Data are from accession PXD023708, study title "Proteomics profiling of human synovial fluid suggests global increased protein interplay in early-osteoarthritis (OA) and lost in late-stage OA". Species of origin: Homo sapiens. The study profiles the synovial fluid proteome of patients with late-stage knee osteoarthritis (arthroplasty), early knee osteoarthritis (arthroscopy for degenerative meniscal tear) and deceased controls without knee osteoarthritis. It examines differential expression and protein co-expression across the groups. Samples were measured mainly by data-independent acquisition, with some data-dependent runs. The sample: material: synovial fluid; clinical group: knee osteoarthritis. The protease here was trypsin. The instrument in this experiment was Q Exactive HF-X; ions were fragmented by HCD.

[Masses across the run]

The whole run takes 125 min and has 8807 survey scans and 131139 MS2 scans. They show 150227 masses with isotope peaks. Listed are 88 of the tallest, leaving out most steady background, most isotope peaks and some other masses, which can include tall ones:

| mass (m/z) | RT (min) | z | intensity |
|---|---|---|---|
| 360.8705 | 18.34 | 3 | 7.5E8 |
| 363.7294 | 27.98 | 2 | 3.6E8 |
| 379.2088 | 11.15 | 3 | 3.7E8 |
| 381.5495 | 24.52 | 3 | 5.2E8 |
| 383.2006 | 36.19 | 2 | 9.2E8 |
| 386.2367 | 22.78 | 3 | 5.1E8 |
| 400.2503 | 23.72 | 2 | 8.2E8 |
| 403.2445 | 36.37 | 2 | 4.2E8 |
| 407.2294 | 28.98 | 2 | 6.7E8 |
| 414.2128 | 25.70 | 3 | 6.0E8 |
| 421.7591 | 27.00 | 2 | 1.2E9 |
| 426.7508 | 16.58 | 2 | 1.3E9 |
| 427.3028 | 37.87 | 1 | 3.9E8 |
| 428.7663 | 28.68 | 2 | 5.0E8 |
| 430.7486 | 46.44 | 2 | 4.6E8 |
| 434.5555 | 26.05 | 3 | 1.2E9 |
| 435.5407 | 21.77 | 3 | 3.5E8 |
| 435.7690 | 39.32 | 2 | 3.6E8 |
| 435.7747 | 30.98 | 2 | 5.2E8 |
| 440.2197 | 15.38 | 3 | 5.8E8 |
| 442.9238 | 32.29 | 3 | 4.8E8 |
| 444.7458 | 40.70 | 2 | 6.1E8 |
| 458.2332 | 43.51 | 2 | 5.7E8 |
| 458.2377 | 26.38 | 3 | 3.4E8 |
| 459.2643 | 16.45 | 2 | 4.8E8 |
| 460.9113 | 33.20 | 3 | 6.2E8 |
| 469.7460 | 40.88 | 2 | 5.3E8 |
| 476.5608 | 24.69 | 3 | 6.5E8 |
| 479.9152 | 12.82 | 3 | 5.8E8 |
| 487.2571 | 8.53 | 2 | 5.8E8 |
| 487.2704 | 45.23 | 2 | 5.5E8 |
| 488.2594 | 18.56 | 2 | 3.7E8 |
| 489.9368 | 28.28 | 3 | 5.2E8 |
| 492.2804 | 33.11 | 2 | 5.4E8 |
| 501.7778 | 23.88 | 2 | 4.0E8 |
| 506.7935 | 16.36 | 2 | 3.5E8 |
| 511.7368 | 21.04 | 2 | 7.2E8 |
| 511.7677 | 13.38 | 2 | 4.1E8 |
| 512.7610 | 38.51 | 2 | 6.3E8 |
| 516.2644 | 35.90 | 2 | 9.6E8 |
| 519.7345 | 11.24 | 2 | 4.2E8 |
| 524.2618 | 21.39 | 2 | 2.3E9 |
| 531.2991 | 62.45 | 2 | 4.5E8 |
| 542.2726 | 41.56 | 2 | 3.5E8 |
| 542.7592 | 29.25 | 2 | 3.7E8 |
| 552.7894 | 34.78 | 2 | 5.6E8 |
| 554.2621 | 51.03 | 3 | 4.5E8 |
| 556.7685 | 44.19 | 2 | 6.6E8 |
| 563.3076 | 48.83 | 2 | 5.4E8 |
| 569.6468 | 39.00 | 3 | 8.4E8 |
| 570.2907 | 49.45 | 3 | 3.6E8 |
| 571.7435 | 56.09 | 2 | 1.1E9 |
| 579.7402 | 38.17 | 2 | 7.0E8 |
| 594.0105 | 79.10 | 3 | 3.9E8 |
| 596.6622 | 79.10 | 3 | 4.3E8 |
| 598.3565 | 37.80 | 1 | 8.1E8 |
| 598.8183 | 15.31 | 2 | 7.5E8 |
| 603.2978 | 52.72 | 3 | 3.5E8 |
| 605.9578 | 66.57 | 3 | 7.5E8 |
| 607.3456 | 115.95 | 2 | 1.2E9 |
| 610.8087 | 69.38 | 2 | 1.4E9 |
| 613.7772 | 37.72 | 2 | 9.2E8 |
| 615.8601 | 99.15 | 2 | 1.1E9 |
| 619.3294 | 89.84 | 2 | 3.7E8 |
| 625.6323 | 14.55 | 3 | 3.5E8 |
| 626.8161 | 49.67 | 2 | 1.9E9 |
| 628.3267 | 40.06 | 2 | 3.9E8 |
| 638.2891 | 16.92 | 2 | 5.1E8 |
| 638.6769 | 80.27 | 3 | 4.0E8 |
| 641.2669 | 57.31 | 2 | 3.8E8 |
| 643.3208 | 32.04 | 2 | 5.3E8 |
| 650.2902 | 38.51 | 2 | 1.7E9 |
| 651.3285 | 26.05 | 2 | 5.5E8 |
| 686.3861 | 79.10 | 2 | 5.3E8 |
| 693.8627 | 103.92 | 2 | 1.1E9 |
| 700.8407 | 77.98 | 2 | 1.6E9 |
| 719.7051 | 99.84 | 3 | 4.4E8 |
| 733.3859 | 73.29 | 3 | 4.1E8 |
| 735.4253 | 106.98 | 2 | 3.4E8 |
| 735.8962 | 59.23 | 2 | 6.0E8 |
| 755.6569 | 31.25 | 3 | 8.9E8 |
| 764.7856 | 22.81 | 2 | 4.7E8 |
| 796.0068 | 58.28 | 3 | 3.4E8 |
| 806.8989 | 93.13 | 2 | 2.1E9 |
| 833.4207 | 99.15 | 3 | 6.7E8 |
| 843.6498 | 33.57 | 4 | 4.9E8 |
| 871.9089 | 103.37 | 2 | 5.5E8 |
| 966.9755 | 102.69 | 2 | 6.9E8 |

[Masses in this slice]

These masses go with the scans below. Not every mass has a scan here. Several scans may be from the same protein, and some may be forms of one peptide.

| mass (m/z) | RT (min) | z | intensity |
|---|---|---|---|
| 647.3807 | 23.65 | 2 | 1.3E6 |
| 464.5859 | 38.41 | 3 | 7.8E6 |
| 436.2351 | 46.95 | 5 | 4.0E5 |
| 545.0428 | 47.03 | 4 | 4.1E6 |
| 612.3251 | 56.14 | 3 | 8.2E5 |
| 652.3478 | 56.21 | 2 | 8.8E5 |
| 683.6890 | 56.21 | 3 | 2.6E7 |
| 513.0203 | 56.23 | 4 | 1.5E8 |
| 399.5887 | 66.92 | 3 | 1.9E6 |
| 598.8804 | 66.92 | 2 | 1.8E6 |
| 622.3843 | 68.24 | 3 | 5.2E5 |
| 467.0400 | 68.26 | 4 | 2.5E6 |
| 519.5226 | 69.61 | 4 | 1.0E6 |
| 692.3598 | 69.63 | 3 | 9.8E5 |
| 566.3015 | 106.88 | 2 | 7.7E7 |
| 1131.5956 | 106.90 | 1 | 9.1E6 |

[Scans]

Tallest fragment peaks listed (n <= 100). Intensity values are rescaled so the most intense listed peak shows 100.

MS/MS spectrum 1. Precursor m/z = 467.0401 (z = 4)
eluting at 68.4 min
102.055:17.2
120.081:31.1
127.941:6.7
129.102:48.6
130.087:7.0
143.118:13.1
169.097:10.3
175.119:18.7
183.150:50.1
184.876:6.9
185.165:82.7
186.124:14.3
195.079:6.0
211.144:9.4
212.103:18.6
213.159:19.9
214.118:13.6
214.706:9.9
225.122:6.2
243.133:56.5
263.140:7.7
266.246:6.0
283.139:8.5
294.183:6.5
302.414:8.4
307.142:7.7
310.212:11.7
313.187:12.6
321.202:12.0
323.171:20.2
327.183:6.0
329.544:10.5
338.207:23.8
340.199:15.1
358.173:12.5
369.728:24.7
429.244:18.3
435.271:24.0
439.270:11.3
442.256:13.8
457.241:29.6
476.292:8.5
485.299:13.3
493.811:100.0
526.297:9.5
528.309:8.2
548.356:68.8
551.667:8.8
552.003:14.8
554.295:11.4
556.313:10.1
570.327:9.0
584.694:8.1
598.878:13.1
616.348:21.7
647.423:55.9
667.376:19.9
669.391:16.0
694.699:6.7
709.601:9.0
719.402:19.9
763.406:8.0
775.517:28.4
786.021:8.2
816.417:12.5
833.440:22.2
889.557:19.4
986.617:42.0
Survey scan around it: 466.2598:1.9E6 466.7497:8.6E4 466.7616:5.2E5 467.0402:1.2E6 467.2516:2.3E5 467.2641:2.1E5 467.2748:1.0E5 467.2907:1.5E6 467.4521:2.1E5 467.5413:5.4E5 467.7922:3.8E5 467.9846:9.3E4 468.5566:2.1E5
Assignment: LVDGKGVPIPNKVIFIR [0.99]
From: Alpha-2-macroglobulin (A2M, P01023)
Ion assignments:
175.119: y1
435.271: y3
548.356: y4
647.423: y5
775.517: y6
889.557: y7
986.617: y8
493.811: y8^2+
329.544: y8^3+
598.878: y10^2+
551.667: y15^3+
584.694: y16^3+
213.159: b2
570.327: b6
669.391: b7
485.299: y8-NH3^2+
185.165: a2
183.150: PI-CO internal
186.124: GK internal
211.144: PI internal
212.103: PN internal
310.212: VPI internal
340.199: PNK internal
358.173: DGKG internal
120.081: imm F
552.003: y15^3+ isotope

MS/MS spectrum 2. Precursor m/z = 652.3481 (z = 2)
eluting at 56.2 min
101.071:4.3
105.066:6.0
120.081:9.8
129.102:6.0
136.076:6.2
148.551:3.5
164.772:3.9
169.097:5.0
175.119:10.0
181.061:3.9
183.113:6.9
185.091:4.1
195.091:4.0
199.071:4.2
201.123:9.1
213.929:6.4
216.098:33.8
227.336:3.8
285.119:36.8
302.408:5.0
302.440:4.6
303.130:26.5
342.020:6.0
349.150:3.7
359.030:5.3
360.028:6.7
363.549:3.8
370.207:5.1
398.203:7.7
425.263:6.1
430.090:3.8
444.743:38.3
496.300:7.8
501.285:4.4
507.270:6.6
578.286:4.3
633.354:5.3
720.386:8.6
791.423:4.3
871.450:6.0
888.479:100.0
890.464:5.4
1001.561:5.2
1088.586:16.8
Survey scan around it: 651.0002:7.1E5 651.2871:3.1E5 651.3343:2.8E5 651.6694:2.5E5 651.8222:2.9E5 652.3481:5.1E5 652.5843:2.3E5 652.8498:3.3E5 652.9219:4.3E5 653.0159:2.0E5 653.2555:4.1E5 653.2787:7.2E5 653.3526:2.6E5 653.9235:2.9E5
Assignment: SQSLPASHAHLR [0.99]
From: Alpha-2-macroglobulin (A2M, P01023)
Ion assignments:
175.119: y1
425.263: y3
496.300: y4
633.354: y5
720.386: y6
791.423: y7
888.479: y8
444.743: y8^2+
1001.561: y9
501.285: y9^2+
1088.586: y10
216.098: b2
303.130: b3
871.450: y8-NH3
199.071: b2-NH3
285.119: b3-H2O
398.203: b4-H2O
169.097: PA internal
183.113: SL-H2O internal
201.123: SL internal
101.071: imm Q

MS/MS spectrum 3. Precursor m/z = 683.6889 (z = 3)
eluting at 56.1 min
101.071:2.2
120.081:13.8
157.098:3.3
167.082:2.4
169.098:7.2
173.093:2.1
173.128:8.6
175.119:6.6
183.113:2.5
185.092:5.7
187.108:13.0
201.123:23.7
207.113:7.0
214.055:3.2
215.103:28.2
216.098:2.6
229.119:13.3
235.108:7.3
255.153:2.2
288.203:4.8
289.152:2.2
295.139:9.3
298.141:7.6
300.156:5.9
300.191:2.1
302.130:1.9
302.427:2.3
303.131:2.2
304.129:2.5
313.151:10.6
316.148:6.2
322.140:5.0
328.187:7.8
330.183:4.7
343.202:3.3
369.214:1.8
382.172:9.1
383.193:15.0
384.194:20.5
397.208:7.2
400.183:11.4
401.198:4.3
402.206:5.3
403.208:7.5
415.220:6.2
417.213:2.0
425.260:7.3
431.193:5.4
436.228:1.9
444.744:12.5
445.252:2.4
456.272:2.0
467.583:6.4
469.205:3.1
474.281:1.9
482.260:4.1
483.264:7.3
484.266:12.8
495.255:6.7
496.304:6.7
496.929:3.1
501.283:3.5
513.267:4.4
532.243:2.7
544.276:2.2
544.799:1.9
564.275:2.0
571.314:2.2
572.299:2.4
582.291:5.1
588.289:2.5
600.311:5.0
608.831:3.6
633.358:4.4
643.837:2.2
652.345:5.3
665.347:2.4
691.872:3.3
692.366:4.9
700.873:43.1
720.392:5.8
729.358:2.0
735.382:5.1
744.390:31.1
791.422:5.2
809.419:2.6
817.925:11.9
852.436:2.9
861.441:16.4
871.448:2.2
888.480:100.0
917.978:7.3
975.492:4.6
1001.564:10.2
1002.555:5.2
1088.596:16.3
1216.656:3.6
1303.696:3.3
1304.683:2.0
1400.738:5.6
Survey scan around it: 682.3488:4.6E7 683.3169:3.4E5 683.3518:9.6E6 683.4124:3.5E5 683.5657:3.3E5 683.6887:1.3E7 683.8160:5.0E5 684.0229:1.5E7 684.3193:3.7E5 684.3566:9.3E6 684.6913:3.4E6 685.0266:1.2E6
Relative to scan 2, the neutral mass is about 745.36 Da heavier. The two peak together, so the shorter may have broken off the longer in the ion source. Shared peaks include scan 2's y5, y6, y7, y8, y8^2+, y9, y9^2+ and y10.
Assignment: VDLSFSPSQSLPASHAHLR [0.99]
From: Alpha-2-macroglobulin (A2M, P01023)
Ion assignments:
175.119: y1
288.203: y2
425.260: y3
496.304: y4
633.358: y5
720.392: y6
791.422: y7
888.480: y8
444.744: y8^2+
1001.564: y9
501.283: y9^2+
1088.596: y10
544.799: y10^2+
1216.656: y11
608.831: y11^2+
1303.696: y12
652.345: y12^2+
1400.738: y13
700.873: y13^2+
744.390: y14^2+
817.925: y15^2+
861.441: y16^2+
917.978: y17^2+
975.492: y18^2+
215.103: b2
328.187: b3
415.220: b4
871.448: y8-NH3
436.228: y8-NH3^2+
600.311: y11-NH3^2+
643.837: y12-NH3^2+
691.872: y13-H2O^2+
692.366: y13-NH3^2+
735.382: y14-H2O^2+
852.436: y16-H2O^2+
397.208: b4-H2O
544.276: b5-H2O
187.108: a2
300.191: a3
157.098: SP-CO internal
167.082: SP-H2O internal
169.098: PA internal
173.128: LS-CO internal
183.113: LS-H2O internal
185.092: SP internal
201.123: LS internal
207.113: SF-CO internal
216.098: SQ internal
229.119: DL internal
235.108: SF internal
295.139: PSQ-H2O internal
298.141: DLS-H2O internal
303.131: SQS internal
304.129: SFS-H2O internal
313.151: PSQ internal
316.148: DLS internal
322.140: SFS internal
369.214: SLPA internal
400.183: SPSQ internal
513.267: PSQSL internal
101.071: imm Q
120.081: imm F

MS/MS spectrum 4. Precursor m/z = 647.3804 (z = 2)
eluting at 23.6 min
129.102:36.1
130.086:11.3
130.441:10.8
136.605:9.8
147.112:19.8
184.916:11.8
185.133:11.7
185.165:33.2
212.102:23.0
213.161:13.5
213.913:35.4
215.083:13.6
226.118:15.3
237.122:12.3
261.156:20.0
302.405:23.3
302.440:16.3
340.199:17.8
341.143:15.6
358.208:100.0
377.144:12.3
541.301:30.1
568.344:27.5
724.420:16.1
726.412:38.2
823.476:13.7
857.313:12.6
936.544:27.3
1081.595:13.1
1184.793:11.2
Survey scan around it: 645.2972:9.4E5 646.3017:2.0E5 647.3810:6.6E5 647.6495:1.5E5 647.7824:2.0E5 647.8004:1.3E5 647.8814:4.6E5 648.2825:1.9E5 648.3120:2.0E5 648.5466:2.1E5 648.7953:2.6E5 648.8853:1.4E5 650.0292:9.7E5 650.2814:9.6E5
Assignment: LVDGK[+57.0215]GVPIPNK [0.70]; else LVD[+57.0215]GKGVPIPNK [0.05]; else something unlisted [0.25]
From: Alpha-2-macroglobulin (A2M, P01023) (or a close relative), if the peptide is right
Ion assignments (first sequence):
147.112: y1
261.156: y2
358.208: y3
568.344: y5
1081.595: y10
541.301: y10^2+
213.161: b2
726.412: b7
823.476: b8
936.544: b9
129.102: y1-H2O
130.086: y1-NH3
340.199: y3-H2O
185.165: a2
212.102: PN internal

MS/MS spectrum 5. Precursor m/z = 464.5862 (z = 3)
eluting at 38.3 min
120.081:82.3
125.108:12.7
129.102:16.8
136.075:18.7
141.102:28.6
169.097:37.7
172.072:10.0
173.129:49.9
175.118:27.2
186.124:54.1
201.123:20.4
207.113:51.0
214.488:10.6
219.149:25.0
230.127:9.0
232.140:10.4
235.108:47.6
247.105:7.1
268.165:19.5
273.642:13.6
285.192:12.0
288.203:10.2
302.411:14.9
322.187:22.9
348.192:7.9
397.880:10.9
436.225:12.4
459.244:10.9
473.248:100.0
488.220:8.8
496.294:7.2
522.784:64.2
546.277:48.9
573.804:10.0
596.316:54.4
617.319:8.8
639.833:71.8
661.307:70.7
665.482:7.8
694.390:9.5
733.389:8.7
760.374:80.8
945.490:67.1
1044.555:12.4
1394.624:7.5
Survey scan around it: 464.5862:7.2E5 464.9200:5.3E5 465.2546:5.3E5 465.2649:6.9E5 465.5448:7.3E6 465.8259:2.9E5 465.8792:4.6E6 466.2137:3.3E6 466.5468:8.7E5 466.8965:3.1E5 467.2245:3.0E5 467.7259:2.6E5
Assignment: LSFVK[+57.0215]VDSHFR [0.90]
From: Alpha-2-macroglobulin (A2M, P01023)
Ion assignments:
175.118: y1
322.187: y2
459.244: y3
230.127: y3^2+
546.277: y4
273.642: y4^2+
661.307: y5
760.374: y6
945.490: y7
473.248: y7^2+
1044.555: y8
522.784: y8^2+
596.316: y9^2+
397.880: y9^3+
639.833: y10^2+
201.123: b2
348.192: b3
173.129: a2
207.113: SF-CO internal
235.108: SF internal
285.192: VK[+57.0215] internal
120.081: imm F

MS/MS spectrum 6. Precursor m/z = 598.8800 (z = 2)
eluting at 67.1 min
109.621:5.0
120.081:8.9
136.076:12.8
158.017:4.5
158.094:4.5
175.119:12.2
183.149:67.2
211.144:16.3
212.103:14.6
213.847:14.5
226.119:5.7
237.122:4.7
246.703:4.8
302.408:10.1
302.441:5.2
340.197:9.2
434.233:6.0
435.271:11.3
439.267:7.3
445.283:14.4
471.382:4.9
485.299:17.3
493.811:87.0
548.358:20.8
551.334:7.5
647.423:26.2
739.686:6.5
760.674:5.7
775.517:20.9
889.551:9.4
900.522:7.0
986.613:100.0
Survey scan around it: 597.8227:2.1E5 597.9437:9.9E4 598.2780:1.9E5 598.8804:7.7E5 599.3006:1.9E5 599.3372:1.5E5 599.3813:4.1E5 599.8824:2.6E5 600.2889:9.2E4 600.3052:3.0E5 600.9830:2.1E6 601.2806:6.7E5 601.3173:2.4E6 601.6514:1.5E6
Relative to scan 1, this peptide measures about 668.39 Da lighter. Recurring here: that scan's y1, y3, y4, y5, y6, y8 and y8^2+.
Assignment: PIPNKVIFIR [0.99]
From: Alpha-2-macroglobulin (A2M, P01023)
Ion assignments:
175.119: y1
435.271: y3
548.358: y4
647.423: y5
775.517: y6
445.283: y7^2+
986.613: y8
493.811: y8^2+
211.144: b2
158.094: y1-NH3
485.299: y8-NH3^2+
183.149: a2
212.103: PN internal
340.197: PNK internal
439.267: PNKV internal
120.081: imm F

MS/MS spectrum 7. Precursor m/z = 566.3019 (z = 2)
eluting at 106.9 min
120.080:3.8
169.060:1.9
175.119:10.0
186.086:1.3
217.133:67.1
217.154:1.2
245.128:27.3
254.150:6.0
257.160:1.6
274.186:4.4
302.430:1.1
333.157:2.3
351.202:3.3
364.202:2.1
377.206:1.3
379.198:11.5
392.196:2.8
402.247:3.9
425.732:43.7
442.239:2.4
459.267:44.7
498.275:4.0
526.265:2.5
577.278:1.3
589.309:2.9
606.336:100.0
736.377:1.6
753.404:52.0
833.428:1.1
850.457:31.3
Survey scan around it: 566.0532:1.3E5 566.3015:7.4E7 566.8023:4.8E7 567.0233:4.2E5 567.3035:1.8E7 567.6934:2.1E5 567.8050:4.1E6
Assignment: [-17.0265]-QGIPFFGQVR [0.99]
From: Alpha-2-macroglobulin (A2M, P01023)
Ion assignments:
175.119: y1
274.186: y2
402.247: y3
459.267: y4
606.336: y5
753.404: y6
377.206: y6^2+
850.457: y7
425.732: y7^2+
169.060: b2
379.198: b4
526.265: b5
257.160: y2-NH3
442.239: y4-NH3
589.309: y5-NH3
736.377: y6-NH3
833.428: y7-NH3
254.150: a3
351.202: a4
498.275: a5
186.086: GQ internal
217.133: PF-CO internal
245.128: PF internal
333.157: FGQ internal
392.196: PFF internal
577.278: PFFGQ internal
120.080: imm F

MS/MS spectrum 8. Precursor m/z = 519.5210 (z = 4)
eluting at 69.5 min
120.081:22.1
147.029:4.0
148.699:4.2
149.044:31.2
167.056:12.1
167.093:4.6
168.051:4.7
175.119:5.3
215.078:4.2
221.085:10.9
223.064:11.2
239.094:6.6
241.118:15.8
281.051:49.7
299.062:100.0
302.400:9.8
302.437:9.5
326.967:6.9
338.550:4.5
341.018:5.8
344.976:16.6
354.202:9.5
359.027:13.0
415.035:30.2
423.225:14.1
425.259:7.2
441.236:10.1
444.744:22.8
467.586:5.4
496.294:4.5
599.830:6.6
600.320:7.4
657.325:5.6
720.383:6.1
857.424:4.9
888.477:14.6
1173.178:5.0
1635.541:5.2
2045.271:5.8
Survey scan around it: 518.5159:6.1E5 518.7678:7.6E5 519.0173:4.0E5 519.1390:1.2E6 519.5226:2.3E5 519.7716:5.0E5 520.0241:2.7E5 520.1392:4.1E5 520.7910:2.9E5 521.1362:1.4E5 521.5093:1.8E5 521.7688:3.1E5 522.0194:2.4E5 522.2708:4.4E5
Against scan 3, this peptide measures about 26.01 Da heavier. The peaks in common include that scan's y1, y3, y4, y6, y8 and y8^2+. Shifted by that mass: that scan's b2 to 241.118, b3 to 354.202, b4 to 441.236.
Assignment: [+26.0157]-VDLSFSPSQSLPASHAHLR [0.85]; else something unlisted [0.15]
From: Alpha-2-macroglobulin (A2M, P01023)
Ion assignments:
175.119: y1
425.259: y3
496.294: y4
720.383: y6
888.477: y8
444.744: y8^2+
467.586: y13^3+
241.118: b2
354.202: b3
441.236: b4
599.830: y11-H2O^2+
600.320: y11-NH3^2+
423.225: b4-H2O
657.325: b6-H2O
120.081: imm F

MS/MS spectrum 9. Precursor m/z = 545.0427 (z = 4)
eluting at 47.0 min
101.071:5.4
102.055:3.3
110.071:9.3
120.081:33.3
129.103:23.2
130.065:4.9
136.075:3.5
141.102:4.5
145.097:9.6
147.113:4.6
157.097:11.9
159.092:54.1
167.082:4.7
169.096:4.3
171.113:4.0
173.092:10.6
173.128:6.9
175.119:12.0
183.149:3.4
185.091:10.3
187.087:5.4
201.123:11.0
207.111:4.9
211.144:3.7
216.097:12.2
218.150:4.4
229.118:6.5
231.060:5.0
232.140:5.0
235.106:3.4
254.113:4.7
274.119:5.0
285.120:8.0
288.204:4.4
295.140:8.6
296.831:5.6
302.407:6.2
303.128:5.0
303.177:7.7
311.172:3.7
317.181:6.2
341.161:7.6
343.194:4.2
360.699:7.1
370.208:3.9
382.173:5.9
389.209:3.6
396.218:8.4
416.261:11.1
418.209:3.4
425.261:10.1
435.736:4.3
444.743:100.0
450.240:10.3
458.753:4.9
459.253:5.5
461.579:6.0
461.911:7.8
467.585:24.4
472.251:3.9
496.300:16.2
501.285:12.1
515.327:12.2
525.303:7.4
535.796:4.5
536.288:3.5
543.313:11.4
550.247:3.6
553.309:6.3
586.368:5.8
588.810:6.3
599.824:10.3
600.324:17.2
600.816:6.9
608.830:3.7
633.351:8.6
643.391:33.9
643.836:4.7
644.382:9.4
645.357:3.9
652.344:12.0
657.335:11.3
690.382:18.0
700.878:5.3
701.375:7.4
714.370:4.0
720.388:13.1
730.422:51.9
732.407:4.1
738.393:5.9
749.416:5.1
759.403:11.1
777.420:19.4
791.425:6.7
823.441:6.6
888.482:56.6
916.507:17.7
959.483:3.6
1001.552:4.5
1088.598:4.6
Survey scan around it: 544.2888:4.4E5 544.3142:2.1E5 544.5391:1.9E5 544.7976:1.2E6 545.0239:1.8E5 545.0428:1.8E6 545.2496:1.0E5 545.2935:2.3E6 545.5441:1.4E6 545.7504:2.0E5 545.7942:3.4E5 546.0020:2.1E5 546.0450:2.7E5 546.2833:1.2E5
Compared with scan 3, this peptide measures about 128.10 Da heavier. Shared peaks include that scan's y8, y8^2+, y9, y9^2+, y10, y11^2+, y12^2+ and y13^2+. Moved by the same mass: that scan's b2 to 343.194 (b3 here), b4 to 543.313 (b5 here).
Assignment: KVDLSFSPSQSLPASHAHLR [0.99]
From: Alpha-2-macroglobulin (A2M, P01023)
Ion assignments:
175.119: y1
288.204: y2
425.261: y3
496.300: y4
633.351: y5
317.181: y5^2+
720.388: y6
360.699: y6^2+
791.425: y7
396.218: y7^2+
888.482: y8
444.743: y8^2+
296.831: y8^3+
1001.552: y9
501.285: y9^2+
1088.598: y10
608.830: y11^2+
652.344: y12^2+
700.878: y13^2+
467.585: y13^3+
343.194: b3
543.313: b5
690.382: b6
777.420: b7
389.209: b7^2+
435.736: y8-H2O^2+
535.796: y10-H2O^2+
599.824: y11-H2O^2+
600.324: y11-NH3^2+
643.836: y12-NH3^2+
211.144: b2-NH3
525.303: b5-H2O
759.403: b7-H2O
472.251: b9-H2O^2+
749.416: a7
141.102: PA-CO internal
157.097: SP-CO internal
167.082: SP-H2O internal
169.096: PA internal
173.128: LS-CO internal
185.091: SP internal
201.123: LS internal
207.111: SF-CO internal
216.097: SQ internal
229.118: DL internal
235.106: SF internal
285.120: SQS-H2O internal
303.128: SQS internal
101.071: imm Q
110.071: imm H
120.081: imm F
701.375: y13^2+ isotope

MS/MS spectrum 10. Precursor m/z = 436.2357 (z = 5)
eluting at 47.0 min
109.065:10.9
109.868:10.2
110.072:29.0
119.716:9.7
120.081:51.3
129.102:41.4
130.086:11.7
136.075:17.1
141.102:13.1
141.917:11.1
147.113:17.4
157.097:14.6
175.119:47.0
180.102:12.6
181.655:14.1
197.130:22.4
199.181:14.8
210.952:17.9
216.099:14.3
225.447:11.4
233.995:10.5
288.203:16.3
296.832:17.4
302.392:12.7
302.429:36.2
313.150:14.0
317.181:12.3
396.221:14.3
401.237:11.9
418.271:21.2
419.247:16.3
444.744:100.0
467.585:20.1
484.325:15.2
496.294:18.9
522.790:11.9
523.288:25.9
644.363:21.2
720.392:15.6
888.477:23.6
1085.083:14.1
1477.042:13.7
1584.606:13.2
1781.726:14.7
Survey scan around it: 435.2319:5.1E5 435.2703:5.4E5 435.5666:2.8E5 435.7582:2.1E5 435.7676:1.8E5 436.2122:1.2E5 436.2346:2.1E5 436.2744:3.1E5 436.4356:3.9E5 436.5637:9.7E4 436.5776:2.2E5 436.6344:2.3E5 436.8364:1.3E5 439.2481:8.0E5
Same neutral mass as scan 9, in a different charge state and at about the same time. Shared peaks include scan 9's y4, y5^2+, y6, y7^2+, y8, y8^2+, y8^3+ and y13^3+.
Assignment: KVDLSFSPSQSLPASHAHLR [0.90]
From: Alpha-2-macroglobulin (A2M, P01023)
Ion assignments:
175.119: y1
288.203: y2
496.294: y4
317.181: y5^2+
720.392: y6
396.221: y7^2+
888.477: y8
444.744: y8^2+
296.832: y8^3+
467.585: y13^3+
216.099: SQ internal
313.150: PSQ internal
110.072: imm H
120.081: imm F

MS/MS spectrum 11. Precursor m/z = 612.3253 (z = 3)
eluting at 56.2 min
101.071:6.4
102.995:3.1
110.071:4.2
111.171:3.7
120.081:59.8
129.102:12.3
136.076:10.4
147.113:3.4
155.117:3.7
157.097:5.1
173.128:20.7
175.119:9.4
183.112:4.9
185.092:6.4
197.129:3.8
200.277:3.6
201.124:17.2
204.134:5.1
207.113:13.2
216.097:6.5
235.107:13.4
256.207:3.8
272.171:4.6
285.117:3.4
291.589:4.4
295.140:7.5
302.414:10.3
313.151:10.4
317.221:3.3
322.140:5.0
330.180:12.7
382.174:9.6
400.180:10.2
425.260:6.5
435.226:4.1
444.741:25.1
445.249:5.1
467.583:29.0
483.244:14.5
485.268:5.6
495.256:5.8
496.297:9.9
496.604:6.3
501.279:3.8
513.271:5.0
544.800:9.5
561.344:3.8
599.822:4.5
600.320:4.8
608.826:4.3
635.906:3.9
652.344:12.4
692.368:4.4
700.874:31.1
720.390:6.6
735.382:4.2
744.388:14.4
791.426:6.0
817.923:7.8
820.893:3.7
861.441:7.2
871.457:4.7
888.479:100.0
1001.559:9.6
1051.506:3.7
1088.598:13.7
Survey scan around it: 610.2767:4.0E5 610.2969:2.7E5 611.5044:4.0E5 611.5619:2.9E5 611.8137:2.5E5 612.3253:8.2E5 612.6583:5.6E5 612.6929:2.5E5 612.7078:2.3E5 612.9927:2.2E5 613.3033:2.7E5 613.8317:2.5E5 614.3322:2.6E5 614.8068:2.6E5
Against scan 3, this peptide measures about 214.09 Da lighter. Recurring here: that scan's y10, y10^2+, y11^2+, y12^2+, y13^2+, y14^2+, y15^2+ and y16^2+. Moved by the same mass: that scan's b4 to 201.124 (b2 here).
Assignment: LSFSPSQSLPASHAHLR [0.99]
From: Alpha-2-macroglobulin (A2M, P01023)
Ion assignments:
175.119: y1
425.260: y3
496.297: y4
720.390: y6
791.426: y7
888.479: y8
444.741: y8^2+
1001.559: y9
501.279: y9^2+
1088.598: y10
544.800: y10^2+
608.826: y11^2+
652.344: y12^2+
700.874: y13^2+
744.388: y14^2+
817.923: y15^2+
861.441: y16^2+
201.124: b2
435.226: b4
871.457: y8-NH3
599.822: y11-H2O^2+
600.320: y11-NH3^2+
692.368: y13-NH3^2+
735.382: y14-H2O^2+
183.112: b2-H2O
330.180: b3-H2O
173.128: a2
157.097: SP-CO internal
185.092: SP internal
207.113: SF-CO internal
216.097: SQ internal
235.107: SF internal
295.140: PSQ-H2O internal
313.151: PSQ internal
322.140: SFS internal
400.180: SPSQ internal
101.071: imm Q
110.071: imm H
120.081: imm F

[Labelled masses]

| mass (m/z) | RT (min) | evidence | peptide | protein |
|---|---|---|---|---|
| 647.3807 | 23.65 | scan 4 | LVDGK[+57.0215]GVPIPNK (uncertain) | A2M (or a close relative), if the peptide is right |
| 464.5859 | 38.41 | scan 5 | LSFVK[+57.0215]VDSHFR | A2M |
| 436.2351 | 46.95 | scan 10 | KVDLSFSPSQSLPASHAHLR | A2M |
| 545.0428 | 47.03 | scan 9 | KVDLSFSPSQSLPASHAHLR | A2M |
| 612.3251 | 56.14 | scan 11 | LSFSPSQSLPASHAHLR | A2M |
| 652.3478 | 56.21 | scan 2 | SQSLPASHAHLR | A2M |
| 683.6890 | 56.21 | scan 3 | VDLSFSPSQSLPASHAHLR | A2M |
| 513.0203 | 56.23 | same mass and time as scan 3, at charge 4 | VDLSFSPSQSLPASHAHLR | A2M |
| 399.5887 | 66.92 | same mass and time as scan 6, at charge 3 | PIPNKVIFIR | A2M |
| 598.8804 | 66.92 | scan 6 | PIPNKVIFIR | A2M |
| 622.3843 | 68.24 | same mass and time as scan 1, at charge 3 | LVDGKGVPIPNKVIFIR | A2M |
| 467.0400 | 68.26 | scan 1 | LVDGKGVPIPNKVIFIR | A2M |
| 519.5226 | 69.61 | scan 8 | [+26.0157]-VDLSFSPSQSLPASHAHLR | A2M |
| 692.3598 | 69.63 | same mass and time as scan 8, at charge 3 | [+26.0157]-VDLSFSPSQSLPASHAHLR | A2M |
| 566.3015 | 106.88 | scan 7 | [-17.0265]-QGIPFFGQVR | A2M |
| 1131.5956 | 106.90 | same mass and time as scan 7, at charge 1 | [-17.0265]-QGIPFFGQVR | A2M |

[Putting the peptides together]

- Scans 1, 2, 3, 5, 6, 7, 8, 9, 10 and 11: 8 peptides of Alpha-2-macroglobulin (A2M, P01023). These scans cover residues 350-387 and 567-586 of its 1474 residues. Scan 4 may belong here too.